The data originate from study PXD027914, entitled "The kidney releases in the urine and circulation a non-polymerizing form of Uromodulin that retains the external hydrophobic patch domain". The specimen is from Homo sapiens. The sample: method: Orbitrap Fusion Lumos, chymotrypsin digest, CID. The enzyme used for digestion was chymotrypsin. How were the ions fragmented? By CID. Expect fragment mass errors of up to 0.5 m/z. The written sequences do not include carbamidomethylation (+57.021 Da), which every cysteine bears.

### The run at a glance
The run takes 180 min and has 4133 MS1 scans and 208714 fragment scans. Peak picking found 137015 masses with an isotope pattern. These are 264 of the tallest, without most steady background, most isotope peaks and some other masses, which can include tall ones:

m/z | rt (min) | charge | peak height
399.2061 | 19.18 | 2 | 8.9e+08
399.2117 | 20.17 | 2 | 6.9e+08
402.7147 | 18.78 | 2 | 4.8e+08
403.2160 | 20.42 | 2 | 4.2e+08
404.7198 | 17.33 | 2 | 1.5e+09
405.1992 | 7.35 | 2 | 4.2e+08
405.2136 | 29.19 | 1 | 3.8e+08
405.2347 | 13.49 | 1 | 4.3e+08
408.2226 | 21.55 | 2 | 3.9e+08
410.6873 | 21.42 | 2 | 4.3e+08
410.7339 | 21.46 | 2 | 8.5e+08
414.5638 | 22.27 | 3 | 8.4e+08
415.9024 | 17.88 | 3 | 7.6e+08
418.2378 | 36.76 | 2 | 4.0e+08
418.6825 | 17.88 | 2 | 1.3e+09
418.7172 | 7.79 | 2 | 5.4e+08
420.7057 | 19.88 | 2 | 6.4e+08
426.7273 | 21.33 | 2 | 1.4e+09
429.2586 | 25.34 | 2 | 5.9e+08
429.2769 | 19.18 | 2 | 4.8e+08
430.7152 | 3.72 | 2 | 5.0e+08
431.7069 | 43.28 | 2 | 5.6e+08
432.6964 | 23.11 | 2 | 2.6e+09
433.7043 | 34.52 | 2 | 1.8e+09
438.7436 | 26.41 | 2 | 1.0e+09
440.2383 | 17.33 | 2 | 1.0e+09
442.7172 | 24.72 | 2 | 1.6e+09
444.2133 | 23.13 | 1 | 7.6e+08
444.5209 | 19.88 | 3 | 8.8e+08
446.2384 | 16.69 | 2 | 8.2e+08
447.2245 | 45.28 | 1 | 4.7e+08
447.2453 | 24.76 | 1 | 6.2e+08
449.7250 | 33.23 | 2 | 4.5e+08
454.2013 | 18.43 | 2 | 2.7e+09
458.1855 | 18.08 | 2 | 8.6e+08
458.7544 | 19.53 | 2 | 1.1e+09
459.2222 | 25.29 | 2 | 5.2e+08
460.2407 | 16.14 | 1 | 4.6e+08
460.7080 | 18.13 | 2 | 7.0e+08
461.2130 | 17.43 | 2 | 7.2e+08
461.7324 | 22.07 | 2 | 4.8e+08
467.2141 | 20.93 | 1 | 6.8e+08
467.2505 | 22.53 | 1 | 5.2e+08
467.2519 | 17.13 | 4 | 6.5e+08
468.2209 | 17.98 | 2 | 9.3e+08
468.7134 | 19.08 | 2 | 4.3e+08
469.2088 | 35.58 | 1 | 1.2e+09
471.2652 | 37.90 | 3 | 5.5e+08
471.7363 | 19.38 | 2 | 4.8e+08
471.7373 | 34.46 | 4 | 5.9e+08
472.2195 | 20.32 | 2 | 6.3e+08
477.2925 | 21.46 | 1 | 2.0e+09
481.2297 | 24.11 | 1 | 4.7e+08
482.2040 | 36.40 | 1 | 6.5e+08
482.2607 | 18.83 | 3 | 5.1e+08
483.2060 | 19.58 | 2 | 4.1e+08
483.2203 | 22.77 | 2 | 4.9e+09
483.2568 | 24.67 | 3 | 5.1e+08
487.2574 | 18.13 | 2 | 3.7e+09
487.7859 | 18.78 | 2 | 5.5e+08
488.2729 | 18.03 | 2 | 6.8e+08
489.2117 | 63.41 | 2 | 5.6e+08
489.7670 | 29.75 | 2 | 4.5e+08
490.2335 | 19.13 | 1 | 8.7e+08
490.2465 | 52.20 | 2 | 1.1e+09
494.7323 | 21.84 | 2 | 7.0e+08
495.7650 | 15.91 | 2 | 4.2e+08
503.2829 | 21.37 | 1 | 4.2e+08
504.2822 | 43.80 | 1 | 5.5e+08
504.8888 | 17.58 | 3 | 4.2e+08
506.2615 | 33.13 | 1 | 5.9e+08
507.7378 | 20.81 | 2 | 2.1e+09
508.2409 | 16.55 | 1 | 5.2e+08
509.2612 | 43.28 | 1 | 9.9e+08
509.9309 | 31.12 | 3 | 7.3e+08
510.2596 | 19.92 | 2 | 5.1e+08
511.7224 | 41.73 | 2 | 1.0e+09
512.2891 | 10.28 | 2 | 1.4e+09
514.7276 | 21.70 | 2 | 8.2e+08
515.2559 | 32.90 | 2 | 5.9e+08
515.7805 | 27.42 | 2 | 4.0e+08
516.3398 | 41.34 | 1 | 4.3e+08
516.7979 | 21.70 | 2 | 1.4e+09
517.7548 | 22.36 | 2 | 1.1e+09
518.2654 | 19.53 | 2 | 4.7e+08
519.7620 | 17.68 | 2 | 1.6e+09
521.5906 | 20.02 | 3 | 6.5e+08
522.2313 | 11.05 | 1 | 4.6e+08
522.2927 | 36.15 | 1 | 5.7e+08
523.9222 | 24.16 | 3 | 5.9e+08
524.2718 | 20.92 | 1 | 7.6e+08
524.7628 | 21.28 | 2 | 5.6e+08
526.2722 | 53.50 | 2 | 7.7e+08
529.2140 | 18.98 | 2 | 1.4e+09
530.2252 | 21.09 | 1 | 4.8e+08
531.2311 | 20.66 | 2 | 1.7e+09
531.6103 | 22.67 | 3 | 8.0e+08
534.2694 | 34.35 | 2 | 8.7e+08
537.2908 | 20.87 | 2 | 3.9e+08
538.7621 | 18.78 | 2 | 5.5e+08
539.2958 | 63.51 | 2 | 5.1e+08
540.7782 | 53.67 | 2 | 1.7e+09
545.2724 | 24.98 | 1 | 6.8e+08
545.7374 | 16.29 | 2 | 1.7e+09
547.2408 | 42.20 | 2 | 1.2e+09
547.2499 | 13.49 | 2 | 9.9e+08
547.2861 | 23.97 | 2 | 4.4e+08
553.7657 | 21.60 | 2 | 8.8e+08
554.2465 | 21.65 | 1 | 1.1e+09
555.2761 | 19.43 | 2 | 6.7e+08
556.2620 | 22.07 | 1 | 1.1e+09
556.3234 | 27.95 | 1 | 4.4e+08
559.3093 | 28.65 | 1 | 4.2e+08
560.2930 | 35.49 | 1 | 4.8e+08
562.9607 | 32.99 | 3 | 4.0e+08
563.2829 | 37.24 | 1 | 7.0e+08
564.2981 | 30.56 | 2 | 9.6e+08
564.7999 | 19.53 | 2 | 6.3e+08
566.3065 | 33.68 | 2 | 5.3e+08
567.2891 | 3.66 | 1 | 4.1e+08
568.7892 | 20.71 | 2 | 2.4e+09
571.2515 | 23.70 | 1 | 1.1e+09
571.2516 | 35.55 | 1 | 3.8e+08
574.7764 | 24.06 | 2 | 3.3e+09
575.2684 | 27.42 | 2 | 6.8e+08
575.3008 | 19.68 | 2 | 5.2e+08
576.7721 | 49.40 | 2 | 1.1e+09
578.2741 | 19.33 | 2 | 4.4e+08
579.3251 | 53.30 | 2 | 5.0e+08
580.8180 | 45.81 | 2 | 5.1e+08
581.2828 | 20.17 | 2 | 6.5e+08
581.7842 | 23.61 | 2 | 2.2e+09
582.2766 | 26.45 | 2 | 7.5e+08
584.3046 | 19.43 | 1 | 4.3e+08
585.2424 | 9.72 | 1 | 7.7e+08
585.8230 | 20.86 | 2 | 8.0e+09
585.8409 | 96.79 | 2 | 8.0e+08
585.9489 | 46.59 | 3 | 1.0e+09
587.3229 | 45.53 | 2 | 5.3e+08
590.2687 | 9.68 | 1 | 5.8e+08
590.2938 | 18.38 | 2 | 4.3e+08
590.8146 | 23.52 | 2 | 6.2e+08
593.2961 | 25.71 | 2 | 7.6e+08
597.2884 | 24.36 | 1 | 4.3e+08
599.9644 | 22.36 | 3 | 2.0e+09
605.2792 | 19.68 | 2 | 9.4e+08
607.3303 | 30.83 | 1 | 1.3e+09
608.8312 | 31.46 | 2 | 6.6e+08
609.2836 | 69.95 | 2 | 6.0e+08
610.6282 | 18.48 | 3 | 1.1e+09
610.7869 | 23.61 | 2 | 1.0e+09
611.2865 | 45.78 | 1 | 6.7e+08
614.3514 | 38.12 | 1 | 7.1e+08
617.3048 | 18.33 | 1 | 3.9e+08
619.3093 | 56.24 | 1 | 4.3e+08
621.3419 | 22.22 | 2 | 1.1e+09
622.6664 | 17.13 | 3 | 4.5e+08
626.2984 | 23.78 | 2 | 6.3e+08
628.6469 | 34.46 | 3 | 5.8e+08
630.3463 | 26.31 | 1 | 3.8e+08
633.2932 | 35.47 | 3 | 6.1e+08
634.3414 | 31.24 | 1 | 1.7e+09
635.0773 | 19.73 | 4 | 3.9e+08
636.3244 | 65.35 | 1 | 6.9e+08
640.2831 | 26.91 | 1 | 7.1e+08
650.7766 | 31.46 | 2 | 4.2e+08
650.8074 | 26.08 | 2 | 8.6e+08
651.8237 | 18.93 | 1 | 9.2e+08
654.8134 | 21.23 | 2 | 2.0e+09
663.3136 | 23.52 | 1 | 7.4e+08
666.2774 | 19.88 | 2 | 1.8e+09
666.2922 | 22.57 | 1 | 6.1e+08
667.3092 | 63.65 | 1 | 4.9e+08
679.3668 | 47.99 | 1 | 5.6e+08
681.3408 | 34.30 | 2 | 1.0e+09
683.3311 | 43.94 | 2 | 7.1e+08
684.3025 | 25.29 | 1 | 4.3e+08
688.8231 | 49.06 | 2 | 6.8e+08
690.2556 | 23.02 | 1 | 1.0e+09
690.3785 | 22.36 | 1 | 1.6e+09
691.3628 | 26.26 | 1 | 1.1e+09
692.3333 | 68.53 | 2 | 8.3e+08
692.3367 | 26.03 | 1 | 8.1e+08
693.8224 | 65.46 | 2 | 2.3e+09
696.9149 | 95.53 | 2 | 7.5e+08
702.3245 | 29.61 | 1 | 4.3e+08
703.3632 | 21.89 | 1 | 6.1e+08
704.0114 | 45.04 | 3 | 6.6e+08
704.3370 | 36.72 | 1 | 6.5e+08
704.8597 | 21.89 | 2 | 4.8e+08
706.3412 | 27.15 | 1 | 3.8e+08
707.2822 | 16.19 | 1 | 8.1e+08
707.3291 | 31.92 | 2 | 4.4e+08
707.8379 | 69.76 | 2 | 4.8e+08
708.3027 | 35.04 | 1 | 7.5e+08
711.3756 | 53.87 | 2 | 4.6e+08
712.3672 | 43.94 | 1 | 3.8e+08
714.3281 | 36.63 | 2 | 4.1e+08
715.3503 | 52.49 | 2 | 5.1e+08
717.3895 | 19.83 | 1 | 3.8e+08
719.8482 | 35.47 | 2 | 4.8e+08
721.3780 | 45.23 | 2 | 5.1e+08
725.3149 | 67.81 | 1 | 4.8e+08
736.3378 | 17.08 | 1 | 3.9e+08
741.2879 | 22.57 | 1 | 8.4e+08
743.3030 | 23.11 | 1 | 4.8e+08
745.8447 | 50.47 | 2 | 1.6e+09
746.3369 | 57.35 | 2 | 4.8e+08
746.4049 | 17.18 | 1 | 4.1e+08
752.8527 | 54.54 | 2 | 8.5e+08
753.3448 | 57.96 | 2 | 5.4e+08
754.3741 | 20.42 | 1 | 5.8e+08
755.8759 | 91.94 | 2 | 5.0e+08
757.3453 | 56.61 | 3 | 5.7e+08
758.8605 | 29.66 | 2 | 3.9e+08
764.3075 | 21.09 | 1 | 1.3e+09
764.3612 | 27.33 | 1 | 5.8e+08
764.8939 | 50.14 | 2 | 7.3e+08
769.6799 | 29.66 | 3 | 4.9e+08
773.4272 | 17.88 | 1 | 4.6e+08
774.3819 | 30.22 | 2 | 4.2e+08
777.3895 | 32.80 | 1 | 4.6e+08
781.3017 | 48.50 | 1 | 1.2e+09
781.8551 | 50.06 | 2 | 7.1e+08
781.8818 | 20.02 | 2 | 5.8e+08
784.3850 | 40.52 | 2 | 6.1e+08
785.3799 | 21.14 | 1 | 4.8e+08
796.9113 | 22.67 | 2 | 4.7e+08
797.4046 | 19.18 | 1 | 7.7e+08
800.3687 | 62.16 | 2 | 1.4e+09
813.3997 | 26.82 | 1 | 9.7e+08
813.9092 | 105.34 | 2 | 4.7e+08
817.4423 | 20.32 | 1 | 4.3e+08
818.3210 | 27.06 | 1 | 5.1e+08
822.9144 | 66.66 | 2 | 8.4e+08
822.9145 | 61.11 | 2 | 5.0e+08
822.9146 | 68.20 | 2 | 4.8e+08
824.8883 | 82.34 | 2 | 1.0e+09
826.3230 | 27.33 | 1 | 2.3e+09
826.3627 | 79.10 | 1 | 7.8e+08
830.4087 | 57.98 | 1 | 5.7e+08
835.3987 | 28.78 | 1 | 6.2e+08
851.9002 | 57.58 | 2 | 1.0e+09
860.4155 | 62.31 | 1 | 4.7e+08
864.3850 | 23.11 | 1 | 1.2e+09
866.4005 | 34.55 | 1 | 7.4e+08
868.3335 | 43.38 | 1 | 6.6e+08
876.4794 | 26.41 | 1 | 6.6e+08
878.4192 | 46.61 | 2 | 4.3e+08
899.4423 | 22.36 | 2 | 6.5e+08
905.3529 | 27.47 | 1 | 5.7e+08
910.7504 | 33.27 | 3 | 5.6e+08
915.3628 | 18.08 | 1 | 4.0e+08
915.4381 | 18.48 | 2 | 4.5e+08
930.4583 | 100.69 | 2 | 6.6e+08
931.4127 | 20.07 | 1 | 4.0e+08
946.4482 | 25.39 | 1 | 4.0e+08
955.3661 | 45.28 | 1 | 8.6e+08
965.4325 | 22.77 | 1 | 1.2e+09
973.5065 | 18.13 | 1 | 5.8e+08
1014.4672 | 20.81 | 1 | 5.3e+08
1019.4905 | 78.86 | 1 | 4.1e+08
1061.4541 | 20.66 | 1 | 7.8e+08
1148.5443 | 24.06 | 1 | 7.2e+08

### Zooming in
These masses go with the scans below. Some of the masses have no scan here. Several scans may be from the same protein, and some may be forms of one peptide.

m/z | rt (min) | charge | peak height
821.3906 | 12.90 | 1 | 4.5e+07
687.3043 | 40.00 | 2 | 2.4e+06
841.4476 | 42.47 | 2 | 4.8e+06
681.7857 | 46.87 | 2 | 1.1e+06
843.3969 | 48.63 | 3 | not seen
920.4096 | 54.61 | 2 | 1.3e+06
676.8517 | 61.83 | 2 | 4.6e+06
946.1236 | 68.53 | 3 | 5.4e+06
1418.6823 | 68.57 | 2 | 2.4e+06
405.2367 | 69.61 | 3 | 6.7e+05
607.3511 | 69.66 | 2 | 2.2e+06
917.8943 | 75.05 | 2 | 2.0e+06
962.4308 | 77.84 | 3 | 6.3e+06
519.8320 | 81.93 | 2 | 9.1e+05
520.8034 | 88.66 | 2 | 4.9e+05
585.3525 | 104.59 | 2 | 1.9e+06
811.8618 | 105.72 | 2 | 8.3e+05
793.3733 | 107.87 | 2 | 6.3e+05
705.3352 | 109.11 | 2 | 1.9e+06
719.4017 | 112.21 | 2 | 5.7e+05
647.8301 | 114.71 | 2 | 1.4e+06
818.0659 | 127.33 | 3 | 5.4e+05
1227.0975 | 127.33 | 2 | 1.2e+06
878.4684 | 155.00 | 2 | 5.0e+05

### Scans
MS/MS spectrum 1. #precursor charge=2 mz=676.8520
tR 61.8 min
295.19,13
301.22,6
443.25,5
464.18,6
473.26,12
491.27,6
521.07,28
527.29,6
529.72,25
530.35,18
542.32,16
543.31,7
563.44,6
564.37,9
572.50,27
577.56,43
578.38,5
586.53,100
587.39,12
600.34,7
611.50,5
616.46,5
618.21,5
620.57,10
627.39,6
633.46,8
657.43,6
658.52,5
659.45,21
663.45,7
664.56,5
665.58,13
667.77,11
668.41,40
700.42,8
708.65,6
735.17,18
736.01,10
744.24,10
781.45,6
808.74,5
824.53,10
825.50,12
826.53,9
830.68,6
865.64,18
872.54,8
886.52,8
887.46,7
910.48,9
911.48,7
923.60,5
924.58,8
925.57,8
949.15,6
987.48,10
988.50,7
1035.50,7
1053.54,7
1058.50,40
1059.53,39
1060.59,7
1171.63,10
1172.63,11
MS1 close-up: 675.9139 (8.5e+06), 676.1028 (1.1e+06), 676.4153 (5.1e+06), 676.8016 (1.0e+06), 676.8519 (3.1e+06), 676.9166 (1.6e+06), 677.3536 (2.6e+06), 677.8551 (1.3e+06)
ID: LTEVEKN[Deamidated]ATALY (95%)
Explained peaks:
ion	m/z
y2	295.19
b4	443.25
b5	572.50
b11-18^2	577.56
b11^2	586.53
y11^2	620.57
prec-18^2	667.77
b6	700.42
y7	781.45
b8	886.52
y8	910.48
b9	987.48
b9+i	988.50
b10	1058.50
b11	1171.63

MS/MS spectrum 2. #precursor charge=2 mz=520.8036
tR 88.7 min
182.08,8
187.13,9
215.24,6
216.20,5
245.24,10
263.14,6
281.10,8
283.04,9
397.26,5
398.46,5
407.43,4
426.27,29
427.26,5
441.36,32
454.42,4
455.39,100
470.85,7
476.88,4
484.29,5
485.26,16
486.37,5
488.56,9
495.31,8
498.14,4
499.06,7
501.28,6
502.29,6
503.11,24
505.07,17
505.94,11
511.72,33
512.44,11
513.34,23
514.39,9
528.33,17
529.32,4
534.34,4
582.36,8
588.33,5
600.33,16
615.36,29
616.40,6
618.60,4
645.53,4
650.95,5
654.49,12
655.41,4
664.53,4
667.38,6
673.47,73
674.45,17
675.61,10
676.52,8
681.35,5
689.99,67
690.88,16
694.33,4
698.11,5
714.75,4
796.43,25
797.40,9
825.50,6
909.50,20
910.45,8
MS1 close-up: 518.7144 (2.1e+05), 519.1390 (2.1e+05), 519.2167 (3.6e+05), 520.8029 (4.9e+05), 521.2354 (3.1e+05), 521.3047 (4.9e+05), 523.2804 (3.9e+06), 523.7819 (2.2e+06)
ID: SQPISSPVIL (99%)
Explained peaks:
ion	m/z
y2	245.24
b4	426.27
b4+i	427.26
y4	441.36
a5	485.26
b5-18	495.31
prec-18^2	511.72
b5	513.34
b5+i	514.39
y5	528.33
y5+i	529.32
b6-18	582.36
b6	600.33
y6	615.36
y6+i	616.40
b8	796.43
b8+i	797.40
y8	825.50
b9	909.50
b9+i	910.45

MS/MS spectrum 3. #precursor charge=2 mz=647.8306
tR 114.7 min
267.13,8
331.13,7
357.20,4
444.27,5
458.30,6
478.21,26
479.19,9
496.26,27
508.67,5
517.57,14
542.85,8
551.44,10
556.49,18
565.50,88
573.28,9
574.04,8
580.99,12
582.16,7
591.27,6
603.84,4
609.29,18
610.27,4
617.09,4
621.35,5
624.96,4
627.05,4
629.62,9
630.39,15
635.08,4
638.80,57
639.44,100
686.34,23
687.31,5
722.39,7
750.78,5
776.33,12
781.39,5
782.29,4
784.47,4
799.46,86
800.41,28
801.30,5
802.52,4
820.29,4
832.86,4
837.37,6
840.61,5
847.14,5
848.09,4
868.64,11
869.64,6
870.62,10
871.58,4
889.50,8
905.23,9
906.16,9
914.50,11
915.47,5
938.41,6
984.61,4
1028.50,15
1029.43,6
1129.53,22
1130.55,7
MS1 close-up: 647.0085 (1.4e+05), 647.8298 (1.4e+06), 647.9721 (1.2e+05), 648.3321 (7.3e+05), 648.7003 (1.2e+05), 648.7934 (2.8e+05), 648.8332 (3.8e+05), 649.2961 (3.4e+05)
ID: KDITDLIN[Deamidated]NTF (85%) / KDITDLINN[Deamidated]TF (10%)
Localization is not certain.
Explained peaks (top candidate):
ion	m/z
y2	267.13
b3	357.20
b4	458.30
y4-18	478.21
y4	496.26
b10^2	565.50
b5	573.28
y5-18	591.27
y5	609.29
y5+i	610.27
prec-18^2	638.80
b6	686.34
b6+i	687.31
y6	722.39
b7-18	781.39
b7	799.46
b7+i	800.41
y7-17	820.29
y7	837.37
b8	914.50
b8+i	915.47
y8	938.41
b9	1028.50
b9+i	1029.43
b10	1129.53
b10+i	1130.55

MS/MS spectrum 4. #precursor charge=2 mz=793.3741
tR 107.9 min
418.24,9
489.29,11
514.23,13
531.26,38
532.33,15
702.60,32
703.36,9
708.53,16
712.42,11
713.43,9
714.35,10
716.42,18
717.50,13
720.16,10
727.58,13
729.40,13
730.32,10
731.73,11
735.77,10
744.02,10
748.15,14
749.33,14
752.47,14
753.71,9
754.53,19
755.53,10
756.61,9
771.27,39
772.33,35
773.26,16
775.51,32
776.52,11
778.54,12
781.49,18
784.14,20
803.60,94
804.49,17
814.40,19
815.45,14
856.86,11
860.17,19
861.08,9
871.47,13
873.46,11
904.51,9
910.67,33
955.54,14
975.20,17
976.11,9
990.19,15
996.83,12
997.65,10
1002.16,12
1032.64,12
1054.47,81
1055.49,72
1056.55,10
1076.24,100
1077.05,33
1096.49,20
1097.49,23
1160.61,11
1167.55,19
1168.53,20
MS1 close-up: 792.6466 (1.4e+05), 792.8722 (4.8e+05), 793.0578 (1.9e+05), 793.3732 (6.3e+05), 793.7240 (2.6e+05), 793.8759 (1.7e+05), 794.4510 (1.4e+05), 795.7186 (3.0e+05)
ID: SMAQLPSVGQEQFY at M+1 (80%)
Explained peaks:
ion	m/z
b4	418.24
b5-17	514.23
b5	531.26
b5+i	532.33
y5	714.35
y6	771.27
prec-18^2	784.14
b8	814.40
b9	871.47
y9	1054.47
y10	1167.55

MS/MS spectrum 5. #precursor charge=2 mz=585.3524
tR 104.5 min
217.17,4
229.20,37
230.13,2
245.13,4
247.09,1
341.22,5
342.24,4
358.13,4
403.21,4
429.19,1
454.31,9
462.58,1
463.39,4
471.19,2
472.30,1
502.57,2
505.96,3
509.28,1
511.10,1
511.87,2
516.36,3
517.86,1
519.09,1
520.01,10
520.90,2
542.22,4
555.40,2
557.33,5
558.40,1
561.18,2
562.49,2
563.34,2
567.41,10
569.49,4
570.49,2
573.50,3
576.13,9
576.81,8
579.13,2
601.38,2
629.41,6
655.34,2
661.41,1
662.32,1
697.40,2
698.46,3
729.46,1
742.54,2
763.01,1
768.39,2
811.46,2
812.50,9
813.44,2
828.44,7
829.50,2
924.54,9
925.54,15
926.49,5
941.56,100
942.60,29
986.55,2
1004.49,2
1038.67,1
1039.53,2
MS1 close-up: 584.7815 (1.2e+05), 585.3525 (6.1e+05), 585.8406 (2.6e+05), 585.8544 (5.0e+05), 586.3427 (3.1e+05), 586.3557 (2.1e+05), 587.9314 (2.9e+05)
ID: MLLNEKVLPL (99%)
Explained peaks:
ion	m/z
a2	217.17
y2	229.20
b2	245.13
y3	342.24
b3	358.13
b4-18 or y8-18^2	454.31
y8^2	463.39
y9^2 or b9^2	520.01
y5	569.49
y5+i	570.49
prec-18^2	576.13
y6	698.46
y7	812.50
y7+i	813.44
b7	828.44
b7+i	829.50
b8-17	924.54
y8	925.54
y8+i	926.49
b8	941.56
b8+i	942.60

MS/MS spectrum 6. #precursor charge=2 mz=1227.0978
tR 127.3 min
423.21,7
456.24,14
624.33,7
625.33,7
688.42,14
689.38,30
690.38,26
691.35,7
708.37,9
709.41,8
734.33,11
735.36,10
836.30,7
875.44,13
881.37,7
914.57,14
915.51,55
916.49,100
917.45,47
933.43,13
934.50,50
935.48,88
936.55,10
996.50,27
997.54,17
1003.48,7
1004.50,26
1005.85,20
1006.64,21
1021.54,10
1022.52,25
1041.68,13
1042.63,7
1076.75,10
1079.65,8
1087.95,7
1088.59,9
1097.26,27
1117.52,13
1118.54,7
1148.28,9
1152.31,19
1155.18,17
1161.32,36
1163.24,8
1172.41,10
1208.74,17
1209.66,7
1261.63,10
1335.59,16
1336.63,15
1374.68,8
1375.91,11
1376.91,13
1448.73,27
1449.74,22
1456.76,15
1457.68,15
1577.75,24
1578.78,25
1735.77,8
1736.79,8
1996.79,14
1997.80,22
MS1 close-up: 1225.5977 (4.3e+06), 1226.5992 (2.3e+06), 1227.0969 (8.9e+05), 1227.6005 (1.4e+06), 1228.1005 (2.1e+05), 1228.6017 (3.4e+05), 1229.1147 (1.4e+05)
ID: SGPEAPWRDPELLEGTCTPVQL at M+1 (99%)
Explained peaks:
ion	m/z
y4	456.24
y8	875.44
b8	881.37
b9	996.50
b9+i	997.54
y9	1004.50
y18^2	1041.68
b20^2 or y19-18^2	1097.26
y10	1117.52
y10+i	1118.54
b21^2	1161.32
b12	1335.59
b12+i	1336.63
b13	1448.73
b13+i	1449.74
y13	1456.76
y13+i	1457.68
b14	1577.75
b14+i	1578.78
b16	1735.77
b16+i	1736.79
b18	1996.79
b18+i	1997.80

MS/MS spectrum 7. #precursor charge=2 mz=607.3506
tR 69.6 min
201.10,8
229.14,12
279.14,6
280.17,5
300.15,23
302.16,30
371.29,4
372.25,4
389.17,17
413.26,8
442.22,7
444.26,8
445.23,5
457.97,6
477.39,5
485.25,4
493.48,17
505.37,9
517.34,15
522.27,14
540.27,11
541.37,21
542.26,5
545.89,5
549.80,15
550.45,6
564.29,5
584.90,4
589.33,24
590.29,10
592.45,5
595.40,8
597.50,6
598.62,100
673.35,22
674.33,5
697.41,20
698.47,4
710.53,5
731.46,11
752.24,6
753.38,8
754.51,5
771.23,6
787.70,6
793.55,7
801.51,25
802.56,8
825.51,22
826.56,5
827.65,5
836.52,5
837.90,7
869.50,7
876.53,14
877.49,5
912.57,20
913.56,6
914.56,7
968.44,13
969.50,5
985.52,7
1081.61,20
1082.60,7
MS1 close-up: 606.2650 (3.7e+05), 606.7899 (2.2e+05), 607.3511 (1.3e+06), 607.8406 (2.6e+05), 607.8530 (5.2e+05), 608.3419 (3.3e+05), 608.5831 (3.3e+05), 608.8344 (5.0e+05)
ID: DLAIKGVKSPW (99%)
Explained peaks:
ion	m/z
a2	201.10
b2	229.14
b3	300.15
y2	302.16
y3	389.17
b4	413.26
y8^2	457.97
y9^2	493.48
b10^2	505.37
y4	517.34
b5	541.37
b5+i	542.26
y10^2	549.80
prec-18^2	598.62
y6	673.35
y6+i	674.33
b7	697.41
b7+i	698.47
y7	801.51
y7+i	802.56
b8	825.51
b8+i	826.56
b9	912.57
b9+i	913.56
y8	914.56
y9	985.52
y10-17	1081.61
y10-17+i	1082.60

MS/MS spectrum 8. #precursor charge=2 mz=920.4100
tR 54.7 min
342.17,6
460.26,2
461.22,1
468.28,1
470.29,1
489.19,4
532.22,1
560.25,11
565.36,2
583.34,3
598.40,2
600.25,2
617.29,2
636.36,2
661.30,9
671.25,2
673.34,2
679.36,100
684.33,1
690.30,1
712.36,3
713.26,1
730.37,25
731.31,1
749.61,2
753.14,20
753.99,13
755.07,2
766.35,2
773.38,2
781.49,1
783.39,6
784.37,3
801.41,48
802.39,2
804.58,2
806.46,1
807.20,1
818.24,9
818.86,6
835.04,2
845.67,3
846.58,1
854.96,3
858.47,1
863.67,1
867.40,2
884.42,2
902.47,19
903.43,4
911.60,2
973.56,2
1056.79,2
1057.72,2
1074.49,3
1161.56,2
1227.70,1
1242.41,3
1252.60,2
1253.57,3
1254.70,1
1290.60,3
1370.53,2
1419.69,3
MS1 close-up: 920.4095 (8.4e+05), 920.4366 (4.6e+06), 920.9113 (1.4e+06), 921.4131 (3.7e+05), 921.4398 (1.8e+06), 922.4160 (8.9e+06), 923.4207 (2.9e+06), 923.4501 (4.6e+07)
ID: KDILQSCQTSEECEL (99%)
Explained peaks:
ion	m/z
y5-18	661.30
y5	679.36
y6	766.35
b7	845.67
b7+i	846.58
b14^2	854.96
b8	973.56
b9	1074.49
y10	1242.41
b11	1290.60
b12	1419.69

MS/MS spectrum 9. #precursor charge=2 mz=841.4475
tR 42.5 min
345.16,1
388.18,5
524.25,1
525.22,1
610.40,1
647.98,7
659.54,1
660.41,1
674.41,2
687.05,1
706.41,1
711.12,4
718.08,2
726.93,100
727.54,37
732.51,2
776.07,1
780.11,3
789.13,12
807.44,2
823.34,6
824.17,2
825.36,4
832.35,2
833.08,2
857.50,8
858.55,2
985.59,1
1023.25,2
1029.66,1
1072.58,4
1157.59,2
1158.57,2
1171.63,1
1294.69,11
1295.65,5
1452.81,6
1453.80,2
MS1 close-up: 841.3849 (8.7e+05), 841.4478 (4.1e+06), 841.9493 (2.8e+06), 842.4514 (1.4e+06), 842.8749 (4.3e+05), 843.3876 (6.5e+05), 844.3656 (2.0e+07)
ID: TQPPSVSGAPGQRVTIS (90%)
Explained peaks:
ion	m/z
y15-18^2	718.08
y15^2	726.93
b15^2	732.51
b16^2	789.13
b9	825.36
prec-18^2	832.35
y8	857.50
y8+i	858.55
y11	1072.58
y15	1452.81
y15+i	1453.80

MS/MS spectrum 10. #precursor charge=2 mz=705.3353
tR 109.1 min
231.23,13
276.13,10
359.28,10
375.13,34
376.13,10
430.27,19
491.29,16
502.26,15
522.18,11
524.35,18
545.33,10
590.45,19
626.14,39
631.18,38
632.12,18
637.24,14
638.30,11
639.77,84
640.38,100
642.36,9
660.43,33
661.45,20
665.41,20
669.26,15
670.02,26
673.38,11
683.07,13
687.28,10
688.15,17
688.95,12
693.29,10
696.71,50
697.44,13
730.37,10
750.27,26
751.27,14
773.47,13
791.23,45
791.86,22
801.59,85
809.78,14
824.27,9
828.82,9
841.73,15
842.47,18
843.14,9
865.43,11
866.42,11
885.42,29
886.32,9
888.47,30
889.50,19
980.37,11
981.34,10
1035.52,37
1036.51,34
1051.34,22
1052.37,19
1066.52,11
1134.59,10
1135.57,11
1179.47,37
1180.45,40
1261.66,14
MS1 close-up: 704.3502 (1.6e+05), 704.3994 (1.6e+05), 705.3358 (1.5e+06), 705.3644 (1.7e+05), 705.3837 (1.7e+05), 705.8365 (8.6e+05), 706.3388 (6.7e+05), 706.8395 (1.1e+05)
ID: CDVFDIDDAKVL (99%)
Explained peaks:
ion	m/z
y2	231.23
b2	276.13
y3	359.28
b3	375.13
b3+i	376.13
y4	430.27
b4	522.18
y5	545.33
b5	637.24
b11^2	639.77
y6-18	642.36
y6	660.43
prec-18^2	696.71
b6	750.27
b6+i	751.27
y7	773.47
b7	865.43
y8	888.47
y8+i	889.50
b8	980.37
y9	1035.52
b9	1051.34
y10	1134.59
b10	1179.47

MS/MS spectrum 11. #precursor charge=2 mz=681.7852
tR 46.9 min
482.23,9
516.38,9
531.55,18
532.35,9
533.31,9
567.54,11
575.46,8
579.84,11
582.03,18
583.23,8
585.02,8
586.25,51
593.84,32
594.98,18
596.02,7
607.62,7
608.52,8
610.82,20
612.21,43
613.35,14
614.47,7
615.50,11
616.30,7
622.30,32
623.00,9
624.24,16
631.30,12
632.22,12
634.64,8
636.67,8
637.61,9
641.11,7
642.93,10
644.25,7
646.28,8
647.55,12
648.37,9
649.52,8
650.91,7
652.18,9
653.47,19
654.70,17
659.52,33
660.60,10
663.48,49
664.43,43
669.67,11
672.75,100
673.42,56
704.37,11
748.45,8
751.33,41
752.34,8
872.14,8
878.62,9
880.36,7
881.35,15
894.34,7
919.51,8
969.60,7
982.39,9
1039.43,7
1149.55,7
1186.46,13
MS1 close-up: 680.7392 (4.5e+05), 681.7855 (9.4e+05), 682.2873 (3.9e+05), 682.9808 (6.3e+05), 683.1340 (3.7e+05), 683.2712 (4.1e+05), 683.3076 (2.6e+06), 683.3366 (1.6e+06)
ID: MHVDEPGDTGFGT (99%)
Explained peaks:
ion	m/z
y5	482.23
b11^2	593.84
b5	612.21
b5+i	613.35
b12^2	622.30
prec-18^2	672.75
y8	751.33
y8+i	752.34
y9	880.36
b8	881.35
b9	982.39
b10	1039.43
b11	1186.46

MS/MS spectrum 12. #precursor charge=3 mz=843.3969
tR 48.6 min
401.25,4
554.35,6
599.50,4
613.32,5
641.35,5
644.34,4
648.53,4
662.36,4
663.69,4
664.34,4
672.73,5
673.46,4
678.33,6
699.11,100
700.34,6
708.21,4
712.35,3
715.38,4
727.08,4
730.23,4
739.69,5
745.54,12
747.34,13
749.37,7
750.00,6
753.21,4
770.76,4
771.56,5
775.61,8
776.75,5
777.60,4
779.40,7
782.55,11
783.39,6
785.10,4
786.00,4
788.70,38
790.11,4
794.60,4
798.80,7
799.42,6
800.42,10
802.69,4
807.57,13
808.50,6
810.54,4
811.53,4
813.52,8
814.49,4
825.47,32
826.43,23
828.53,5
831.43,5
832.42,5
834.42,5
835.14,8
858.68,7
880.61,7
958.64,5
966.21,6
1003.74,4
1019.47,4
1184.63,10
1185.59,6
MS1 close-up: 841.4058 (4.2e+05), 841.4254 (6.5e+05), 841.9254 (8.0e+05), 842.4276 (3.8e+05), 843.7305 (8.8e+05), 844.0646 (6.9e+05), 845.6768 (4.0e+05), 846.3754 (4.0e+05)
ID: RPEN[Deamidated]DSKCVEQPELKGHDLEF (70%)
Explained peaks:
ion	m/z
b5	613.32
b19^3	745.54
b20-18^3	782.55
b20^3	788.70
a7	800.42
y10	1184.63
y10+i	1185.59

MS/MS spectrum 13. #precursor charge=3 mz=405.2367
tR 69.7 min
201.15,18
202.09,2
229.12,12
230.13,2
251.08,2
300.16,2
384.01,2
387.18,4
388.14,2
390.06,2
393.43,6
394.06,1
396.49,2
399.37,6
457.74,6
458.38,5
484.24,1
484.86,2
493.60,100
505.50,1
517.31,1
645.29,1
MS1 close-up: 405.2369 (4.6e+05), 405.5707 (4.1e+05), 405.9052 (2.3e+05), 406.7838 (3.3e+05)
Same neutral mass as scan 7, at another charge and at about the same time. Recurring here: scan 7's b2, y8^2 and y9^2.
ID: DLAIKGVKSPW (90%)
Explained peaks:
ion	m/z
a2	201.15
b2	229.12
prec-18^3	399.37
y8^2	457.74
y9^2	493.60

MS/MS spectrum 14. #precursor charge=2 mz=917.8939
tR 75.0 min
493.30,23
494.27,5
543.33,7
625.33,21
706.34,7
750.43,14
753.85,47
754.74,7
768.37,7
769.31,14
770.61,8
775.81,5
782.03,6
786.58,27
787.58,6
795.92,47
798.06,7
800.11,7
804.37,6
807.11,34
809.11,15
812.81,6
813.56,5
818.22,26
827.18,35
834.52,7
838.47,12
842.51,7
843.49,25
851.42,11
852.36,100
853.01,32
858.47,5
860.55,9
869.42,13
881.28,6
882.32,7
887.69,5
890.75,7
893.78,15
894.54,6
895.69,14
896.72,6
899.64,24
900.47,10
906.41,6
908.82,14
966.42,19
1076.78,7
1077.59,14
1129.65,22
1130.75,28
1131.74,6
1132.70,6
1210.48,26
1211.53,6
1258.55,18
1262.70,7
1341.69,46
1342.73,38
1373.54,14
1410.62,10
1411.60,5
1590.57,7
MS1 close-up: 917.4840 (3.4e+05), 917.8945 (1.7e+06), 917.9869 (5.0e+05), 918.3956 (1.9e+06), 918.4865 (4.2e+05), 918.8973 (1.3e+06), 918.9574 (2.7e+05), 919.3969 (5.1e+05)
ID: LAHSTDPEDYEDGCIL (99%)
Explained peaks:
ion	m/z
b5-17	493.30
b5-17+i	494.27
b6	625.33
y6	706.34
b14^2	795.92
b8	851.42
y7	869.42
prec-18^2	908.82
b9	966.42
y10	1210.48
y10+i	1211.53
b11	1258.55
b12	1373.54
b14	1590.57

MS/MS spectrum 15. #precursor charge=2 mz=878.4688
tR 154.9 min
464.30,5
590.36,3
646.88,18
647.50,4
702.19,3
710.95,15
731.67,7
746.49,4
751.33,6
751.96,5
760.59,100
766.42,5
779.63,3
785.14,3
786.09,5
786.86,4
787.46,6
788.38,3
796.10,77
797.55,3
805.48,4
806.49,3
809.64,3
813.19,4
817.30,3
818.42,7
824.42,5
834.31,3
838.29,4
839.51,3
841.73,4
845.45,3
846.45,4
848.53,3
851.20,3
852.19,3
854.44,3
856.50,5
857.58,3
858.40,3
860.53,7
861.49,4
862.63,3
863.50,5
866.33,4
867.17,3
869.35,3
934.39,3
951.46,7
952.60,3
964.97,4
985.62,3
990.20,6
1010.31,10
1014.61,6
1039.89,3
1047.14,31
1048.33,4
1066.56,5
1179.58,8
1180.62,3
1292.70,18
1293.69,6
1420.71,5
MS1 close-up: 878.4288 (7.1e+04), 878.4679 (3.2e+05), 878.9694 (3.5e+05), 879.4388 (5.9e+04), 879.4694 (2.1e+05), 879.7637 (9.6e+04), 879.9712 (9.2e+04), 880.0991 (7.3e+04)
ID: QVPVNDLNADLIQVAF (90%)
Explained peaks:
ion	m/z
y4	464.30
b7	766.42
y7-18	787.46
y7	805.48
y8-18	858.40
b8-17	863.50
b9-17	934.39
b9	951.46
b9+i	952.60
b10	1066.56
b11	1179.58
b11+i	1180.62
b12	1292.70
b12+i	1293.69
b13	1420.71

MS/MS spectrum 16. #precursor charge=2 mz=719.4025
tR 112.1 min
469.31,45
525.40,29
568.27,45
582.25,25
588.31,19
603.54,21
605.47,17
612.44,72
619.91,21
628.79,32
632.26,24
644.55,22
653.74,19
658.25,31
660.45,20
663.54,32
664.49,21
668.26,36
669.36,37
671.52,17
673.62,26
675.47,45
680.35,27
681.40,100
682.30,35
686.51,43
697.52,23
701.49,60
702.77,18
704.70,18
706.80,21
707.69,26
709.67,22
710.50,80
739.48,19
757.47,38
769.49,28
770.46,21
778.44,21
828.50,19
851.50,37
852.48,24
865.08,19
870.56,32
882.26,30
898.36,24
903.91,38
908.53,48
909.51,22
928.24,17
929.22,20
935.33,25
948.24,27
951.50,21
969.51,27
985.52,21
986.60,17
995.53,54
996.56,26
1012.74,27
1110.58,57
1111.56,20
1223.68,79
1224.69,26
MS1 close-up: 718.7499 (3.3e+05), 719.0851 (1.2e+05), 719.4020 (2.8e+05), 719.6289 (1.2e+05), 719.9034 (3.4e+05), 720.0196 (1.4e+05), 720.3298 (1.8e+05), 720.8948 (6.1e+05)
ID: TILDSGGIIVAIEH (99%)
Explained peaks:
ion	m/z
y4	469.31
y5	568.27
y12^2	612.44
y13^2	669.36
y6	681.40
y6+i	682.30
prec-18^2	710.50
b8-18	739.48
b8	757.47
y8	851.50
b9	870.56
y9	908.53
y9+i	909.51
b10-18	951.50
b10	969.51
y10	995.53
y10+i	996.56
y11	1110.58
y11+i	1111.56
y12	1223.68
y12+i	1224.69

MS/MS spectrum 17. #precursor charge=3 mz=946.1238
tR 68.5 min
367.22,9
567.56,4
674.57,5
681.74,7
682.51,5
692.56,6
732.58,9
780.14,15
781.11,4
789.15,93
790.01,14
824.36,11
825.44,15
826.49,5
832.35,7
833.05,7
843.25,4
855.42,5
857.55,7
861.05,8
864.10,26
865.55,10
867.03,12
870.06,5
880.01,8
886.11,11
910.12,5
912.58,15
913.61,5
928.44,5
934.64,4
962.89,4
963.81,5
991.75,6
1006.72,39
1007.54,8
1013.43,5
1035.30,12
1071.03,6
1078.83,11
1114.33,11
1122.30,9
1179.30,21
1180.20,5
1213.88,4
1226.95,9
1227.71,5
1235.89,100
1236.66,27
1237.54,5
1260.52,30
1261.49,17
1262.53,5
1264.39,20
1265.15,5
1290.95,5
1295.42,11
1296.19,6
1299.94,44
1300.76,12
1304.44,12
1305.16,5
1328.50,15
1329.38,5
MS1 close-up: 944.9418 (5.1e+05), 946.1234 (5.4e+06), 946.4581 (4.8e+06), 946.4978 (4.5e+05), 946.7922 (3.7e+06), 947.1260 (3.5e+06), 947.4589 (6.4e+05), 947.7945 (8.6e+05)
Against scan 9, this peptide measures about 1154.47 Da heavier. Recurring here: that scan's b9, b15^2 and b16^2. Shifted by that mass, divided by the ion's charge: that scan's y15^2 to 1304.44 (y27^2 here).
ID: TQPPSVSGAPGQRVTISCTGSSSNIGAGY (99%)
Explained peaks:
ion	m/z
y4	367.22
b15^2	732.58
b16-18^2	780.14
b16^2	789.15
b9	825.44
b9+i	826.49
y9	855.42
y17^2	865.55
y10 or b18^2	912.58
b20^2	991.75
y20^2	1006.72
y11	1013.43
b21^2	1035.30
b22^2	1078.83
y23^2	1114.33
b23^2	1122.30
b24^2	1179.30
b25^2	1235.89
y13	1260.52
y13+i	1261.49
b26^2	1264.39
b27^2	1299.94
y27^2	1304.44
b28^2	1328.50

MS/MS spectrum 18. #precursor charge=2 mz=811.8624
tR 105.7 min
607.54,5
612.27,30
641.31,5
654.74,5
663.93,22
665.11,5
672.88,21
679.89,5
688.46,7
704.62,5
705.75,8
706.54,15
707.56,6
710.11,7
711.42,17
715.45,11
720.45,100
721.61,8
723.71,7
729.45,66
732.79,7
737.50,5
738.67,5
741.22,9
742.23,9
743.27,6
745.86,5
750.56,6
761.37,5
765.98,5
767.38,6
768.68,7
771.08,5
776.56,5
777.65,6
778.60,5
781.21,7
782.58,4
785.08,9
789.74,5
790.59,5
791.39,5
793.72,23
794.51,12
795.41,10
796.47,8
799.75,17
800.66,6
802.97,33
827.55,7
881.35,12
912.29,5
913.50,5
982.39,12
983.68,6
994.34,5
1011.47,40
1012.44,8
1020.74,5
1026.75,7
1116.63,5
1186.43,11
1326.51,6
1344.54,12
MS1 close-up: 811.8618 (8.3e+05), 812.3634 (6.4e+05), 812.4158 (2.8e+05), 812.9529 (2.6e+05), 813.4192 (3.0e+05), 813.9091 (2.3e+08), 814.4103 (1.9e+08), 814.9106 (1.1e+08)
Relative to scan 11, the neutral mass is about 260.15 Da heavier. The peaks in common include that scan's b5, b8, b9 and b11. Shifted by that mass: scan 11's y5 to 742.23 (y7 here), y8 to 1011.47 (y10 here).
ID: MHVDEPGDTGFGTIF (99%)
Explained peaks:
ion	m/z
b5	612.27
y6	641.31
b13^2	672.88
b14-18^2	720.45
b14^2	729.45
y7	742.23
prec-18^2	802.97
b8	881.35
b9	982.39
y10	1011.47
y10+i	1012.44
b11	1186.43
b13-18	1326.51
b13	1344.54

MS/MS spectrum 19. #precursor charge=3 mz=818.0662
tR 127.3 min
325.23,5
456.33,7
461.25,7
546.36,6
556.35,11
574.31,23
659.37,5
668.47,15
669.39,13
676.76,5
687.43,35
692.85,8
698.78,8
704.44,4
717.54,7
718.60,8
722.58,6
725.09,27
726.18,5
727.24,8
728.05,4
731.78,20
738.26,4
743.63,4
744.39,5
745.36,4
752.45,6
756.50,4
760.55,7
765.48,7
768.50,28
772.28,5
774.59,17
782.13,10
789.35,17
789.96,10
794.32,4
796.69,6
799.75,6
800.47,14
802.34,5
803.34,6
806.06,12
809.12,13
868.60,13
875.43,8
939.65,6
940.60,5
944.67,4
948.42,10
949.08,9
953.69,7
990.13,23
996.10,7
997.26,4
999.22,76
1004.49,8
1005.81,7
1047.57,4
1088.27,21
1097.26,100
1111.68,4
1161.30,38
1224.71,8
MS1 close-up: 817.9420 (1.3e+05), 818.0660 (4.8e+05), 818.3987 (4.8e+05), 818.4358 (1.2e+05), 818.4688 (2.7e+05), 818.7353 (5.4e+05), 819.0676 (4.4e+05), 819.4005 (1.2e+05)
ID: SGPEAPWRDPELLEGTCTPVQL (99%)
Explained peaks:
ion	m/z
y4	456.33
b12^2	668.47
y6	717.54
b13^2	725.09
b14^2	789.35
y7-18	800.47
b15-18^2	809.12
b16^2	868.60
y8	875.43
b17^2 or y16-18^2	948.42
b18-18^2	990.13
b18^2	999.22
y9	1004.49
b19^2	1047.57
b20-18^2	1088.27
b20^2	1097.26
b21^2	1161.30

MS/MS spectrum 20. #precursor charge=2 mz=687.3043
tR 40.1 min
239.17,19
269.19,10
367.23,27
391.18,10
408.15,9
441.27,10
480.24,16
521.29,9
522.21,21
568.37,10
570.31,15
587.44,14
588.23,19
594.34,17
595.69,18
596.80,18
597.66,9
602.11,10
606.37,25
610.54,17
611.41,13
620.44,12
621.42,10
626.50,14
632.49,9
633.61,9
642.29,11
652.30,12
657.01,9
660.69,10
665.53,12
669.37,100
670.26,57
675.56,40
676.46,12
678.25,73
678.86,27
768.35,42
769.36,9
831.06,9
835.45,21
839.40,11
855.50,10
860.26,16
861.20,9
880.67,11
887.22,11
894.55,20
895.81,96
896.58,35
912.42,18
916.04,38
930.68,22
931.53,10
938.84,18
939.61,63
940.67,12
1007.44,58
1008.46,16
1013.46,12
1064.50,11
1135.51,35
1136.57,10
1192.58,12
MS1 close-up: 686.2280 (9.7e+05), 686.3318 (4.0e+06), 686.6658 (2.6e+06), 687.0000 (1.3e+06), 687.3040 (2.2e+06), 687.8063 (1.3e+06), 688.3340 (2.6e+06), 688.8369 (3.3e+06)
Relative to scan 17, this peptide measures about 1462.76 Da lighter. Recurring here: that scan's y4, y9 and y11.
ID: ISCTGSSSNIGAGY (99%)
Explained peaks:
ion	m/z
y2	239.17
y4	367.23
y5	480.24
b6-18	588.23
y6	594.34
b6	606.37
prec-18^2	678.25
y8	768.35
y8+i	769.36
y9	855.50
y10	912.42
b10	1007.44
b10+i	1008.46
y11	1013.46
b11	1064.50
b12	1135.51
b12+i	1136.57
b13	1192.58

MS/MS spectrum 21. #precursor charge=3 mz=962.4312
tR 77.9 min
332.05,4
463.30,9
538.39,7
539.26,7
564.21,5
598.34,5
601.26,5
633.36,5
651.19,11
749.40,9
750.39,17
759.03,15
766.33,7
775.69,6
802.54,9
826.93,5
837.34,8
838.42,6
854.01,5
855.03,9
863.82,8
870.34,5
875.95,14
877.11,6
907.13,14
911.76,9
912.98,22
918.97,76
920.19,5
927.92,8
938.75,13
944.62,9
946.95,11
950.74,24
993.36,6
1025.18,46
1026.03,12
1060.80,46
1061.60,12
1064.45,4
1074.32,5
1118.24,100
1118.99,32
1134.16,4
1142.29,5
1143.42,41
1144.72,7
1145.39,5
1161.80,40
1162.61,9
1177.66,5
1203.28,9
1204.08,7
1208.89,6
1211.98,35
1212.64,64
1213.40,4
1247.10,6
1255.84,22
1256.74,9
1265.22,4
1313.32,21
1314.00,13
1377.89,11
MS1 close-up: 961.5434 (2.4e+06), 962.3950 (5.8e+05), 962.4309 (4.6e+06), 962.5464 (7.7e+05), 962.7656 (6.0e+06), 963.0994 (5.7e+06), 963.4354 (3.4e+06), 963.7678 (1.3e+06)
ID: KDILQSCQTSEECELARAN[Deamidated]STSDEL (95%)
Explained peaks:
ion	m/z
y4	463.30
y5	564.21
b5	598.34
y6-18	633.36
y6	651.19
y7-17	749.40
y7	766.33
y8	837.34
y8+i	838.42
y15-18^2	854.01
b14^2	855.03
b23^3	875.95
b15^2	911.76
b24^3	918.97
b16^2	946.95
y9	993.36
b17^2	1025.18
b18^2	1060.80
y10	1064.45
b19^2	1118.24
b10-18	1143.42
b20^2	1161.80
y11	1177.66
b21-18^2	1203.28
b21^2	1211.98
b22^2	1255.84
y22^2	1265.22
b23^2	1313.32
b24^2	1377.89

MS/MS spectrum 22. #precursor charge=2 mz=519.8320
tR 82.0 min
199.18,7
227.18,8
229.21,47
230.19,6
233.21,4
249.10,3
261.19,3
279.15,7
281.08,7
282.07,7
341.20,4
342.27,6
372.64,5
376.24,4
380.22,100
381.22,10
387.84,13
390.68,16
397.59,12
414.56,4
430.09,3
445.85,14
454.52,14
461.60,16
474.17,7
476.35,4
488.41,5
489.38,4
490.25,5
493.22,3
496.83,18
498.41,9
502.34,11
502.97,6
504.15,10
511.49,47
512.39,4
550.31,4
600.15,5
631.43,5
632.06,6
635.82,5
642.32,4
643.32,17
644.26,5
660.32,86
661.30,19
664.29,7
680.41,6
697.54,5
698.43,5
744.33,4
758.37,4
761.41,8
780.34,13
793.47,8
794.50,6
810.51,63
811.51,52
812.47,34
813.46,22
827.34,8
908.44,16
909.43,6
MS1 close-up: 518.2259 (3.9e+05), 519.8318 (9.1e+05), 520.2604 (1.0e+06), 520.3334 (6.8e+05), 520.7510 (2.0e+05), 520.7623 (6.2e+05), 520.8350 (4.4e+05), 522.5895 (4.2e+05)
Relative to scan 5, the neutral mass is about 131.04 Da lighter. Recurring here: that scan's y2, y3 and y7. Moved by the same mass: scan 5's b3 to 227.18 (b2 here), b7 to 697.54 (b6 here), b8 to 810.51 (b7 here).
ID: LLNEKVLPL (99%)
Explained peaks:
ion	m/z
a2	199.18
b2	227.18
y2	229.21
b3	341.20
y3	342.27
b8^2 or y8-18^2	454.52
b6	697.54
b7-17	793.47
b7	810.51
y7	812.47
y7+i	813.46

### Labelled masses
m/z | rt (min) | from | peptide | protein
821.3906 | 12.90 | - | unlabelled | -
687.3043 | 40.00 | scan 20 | ISCTGSSSNIGAGY | IGLV1-40 (or a close relative)
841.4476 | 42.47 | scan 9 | TQPPSVSGAPGQRVTIS | IGLV1-40 (or a close relative)
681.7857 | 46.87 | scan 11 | MHVDEPGDTGFGT | SORT1
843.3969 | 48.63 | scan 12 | RPEN[Deamidated]DSKCVEQPELKGHDLEF (uncertain) | SORT1, if the peptide is right
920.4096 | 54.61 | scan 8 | KDILQSCQTSEECEL | MINPP1
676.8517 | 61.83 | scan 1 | LTEVEKN[Deamidated]ATALY | MINPP1
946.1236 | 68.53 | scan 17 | TQPPSVSGAPGQRVTISCTGSSSNIGAGY | IGLV1-40 (or a close relative)
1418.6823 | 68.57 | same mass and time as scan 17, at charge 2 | TQPPSVSGAPGQRVTISCTGSSSNIGAGY | IGLV1-40 (or a close relative)
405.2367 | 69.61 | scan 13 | DLAIKGVKSPW | MINPP1
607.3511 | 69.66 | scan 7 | DLAIKGVKSPW | MINPP1
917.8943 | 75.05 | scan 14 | LAHSTDPEDYEDGCIL | SORT1
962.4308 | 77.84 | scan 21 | KDILQSCQTSEECELARAN[Deamidated]STSDEL | MINPP1
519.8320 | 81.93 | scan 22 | LLNEKVLPL | MINPP1
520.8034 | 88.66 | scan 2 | SQPISSPVIL | MINPP1
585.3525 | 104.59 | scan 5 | MLLNEKVLPL | MINPP1
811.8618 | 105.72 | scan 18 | MHVDEPGDTGFGTIF | SORT1
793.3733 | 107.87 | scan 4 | SMAQLPSVGQEQFY at M+1 (uncertain) | SORT1, if the peptide is right
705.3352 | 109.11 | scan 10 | CDVFDIDDAKVL | MINPP1
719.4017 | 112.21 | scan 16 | TILDSGGIIVAIEH | SORT1
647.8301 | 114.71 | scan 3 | KDITDLIN[Deamidated]NTF (site uncertain) | SORT1
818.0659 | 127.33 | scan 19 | SGPEAPWRDPELLEGTCTPVQL | MINPP1
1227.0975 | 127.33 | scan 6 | SGPEAPWRDPELLEGTCTPVQL at M+1 | MINPP1
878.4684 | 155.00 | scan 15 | QVPVNDLNADLIQVAF | MINPP1

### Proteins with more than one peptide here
- Scans 1, 2, 5, 6, 7, 8, 10, 13, 15, 19, 21 and 22: 10 peptides of Multiple inositol polyphosphate phosphatase 1 (MINPP1, Q9UNW1). These scans cover residues 62-83, 236-247, 270-285, 291-313, 357-366, 436-445 and 463-487 of its 487 residues.
- Scans 3, 11, 14, 16 and 18: 5 peptides of Sortilin (SORT1, Q99523). These scans cover residues 155-165, 363-377, 526-539 and 621-636 of its 831 residues. Scans 4 and 12 may belong here too.
- Scans 9, 17 and 20: 3 peptides of Immunoglobulin lambda variable 1-40 (IGLV1-40, P01703). These scans cover residues 24-52 of its 118 residues. Each could also come from a close relative.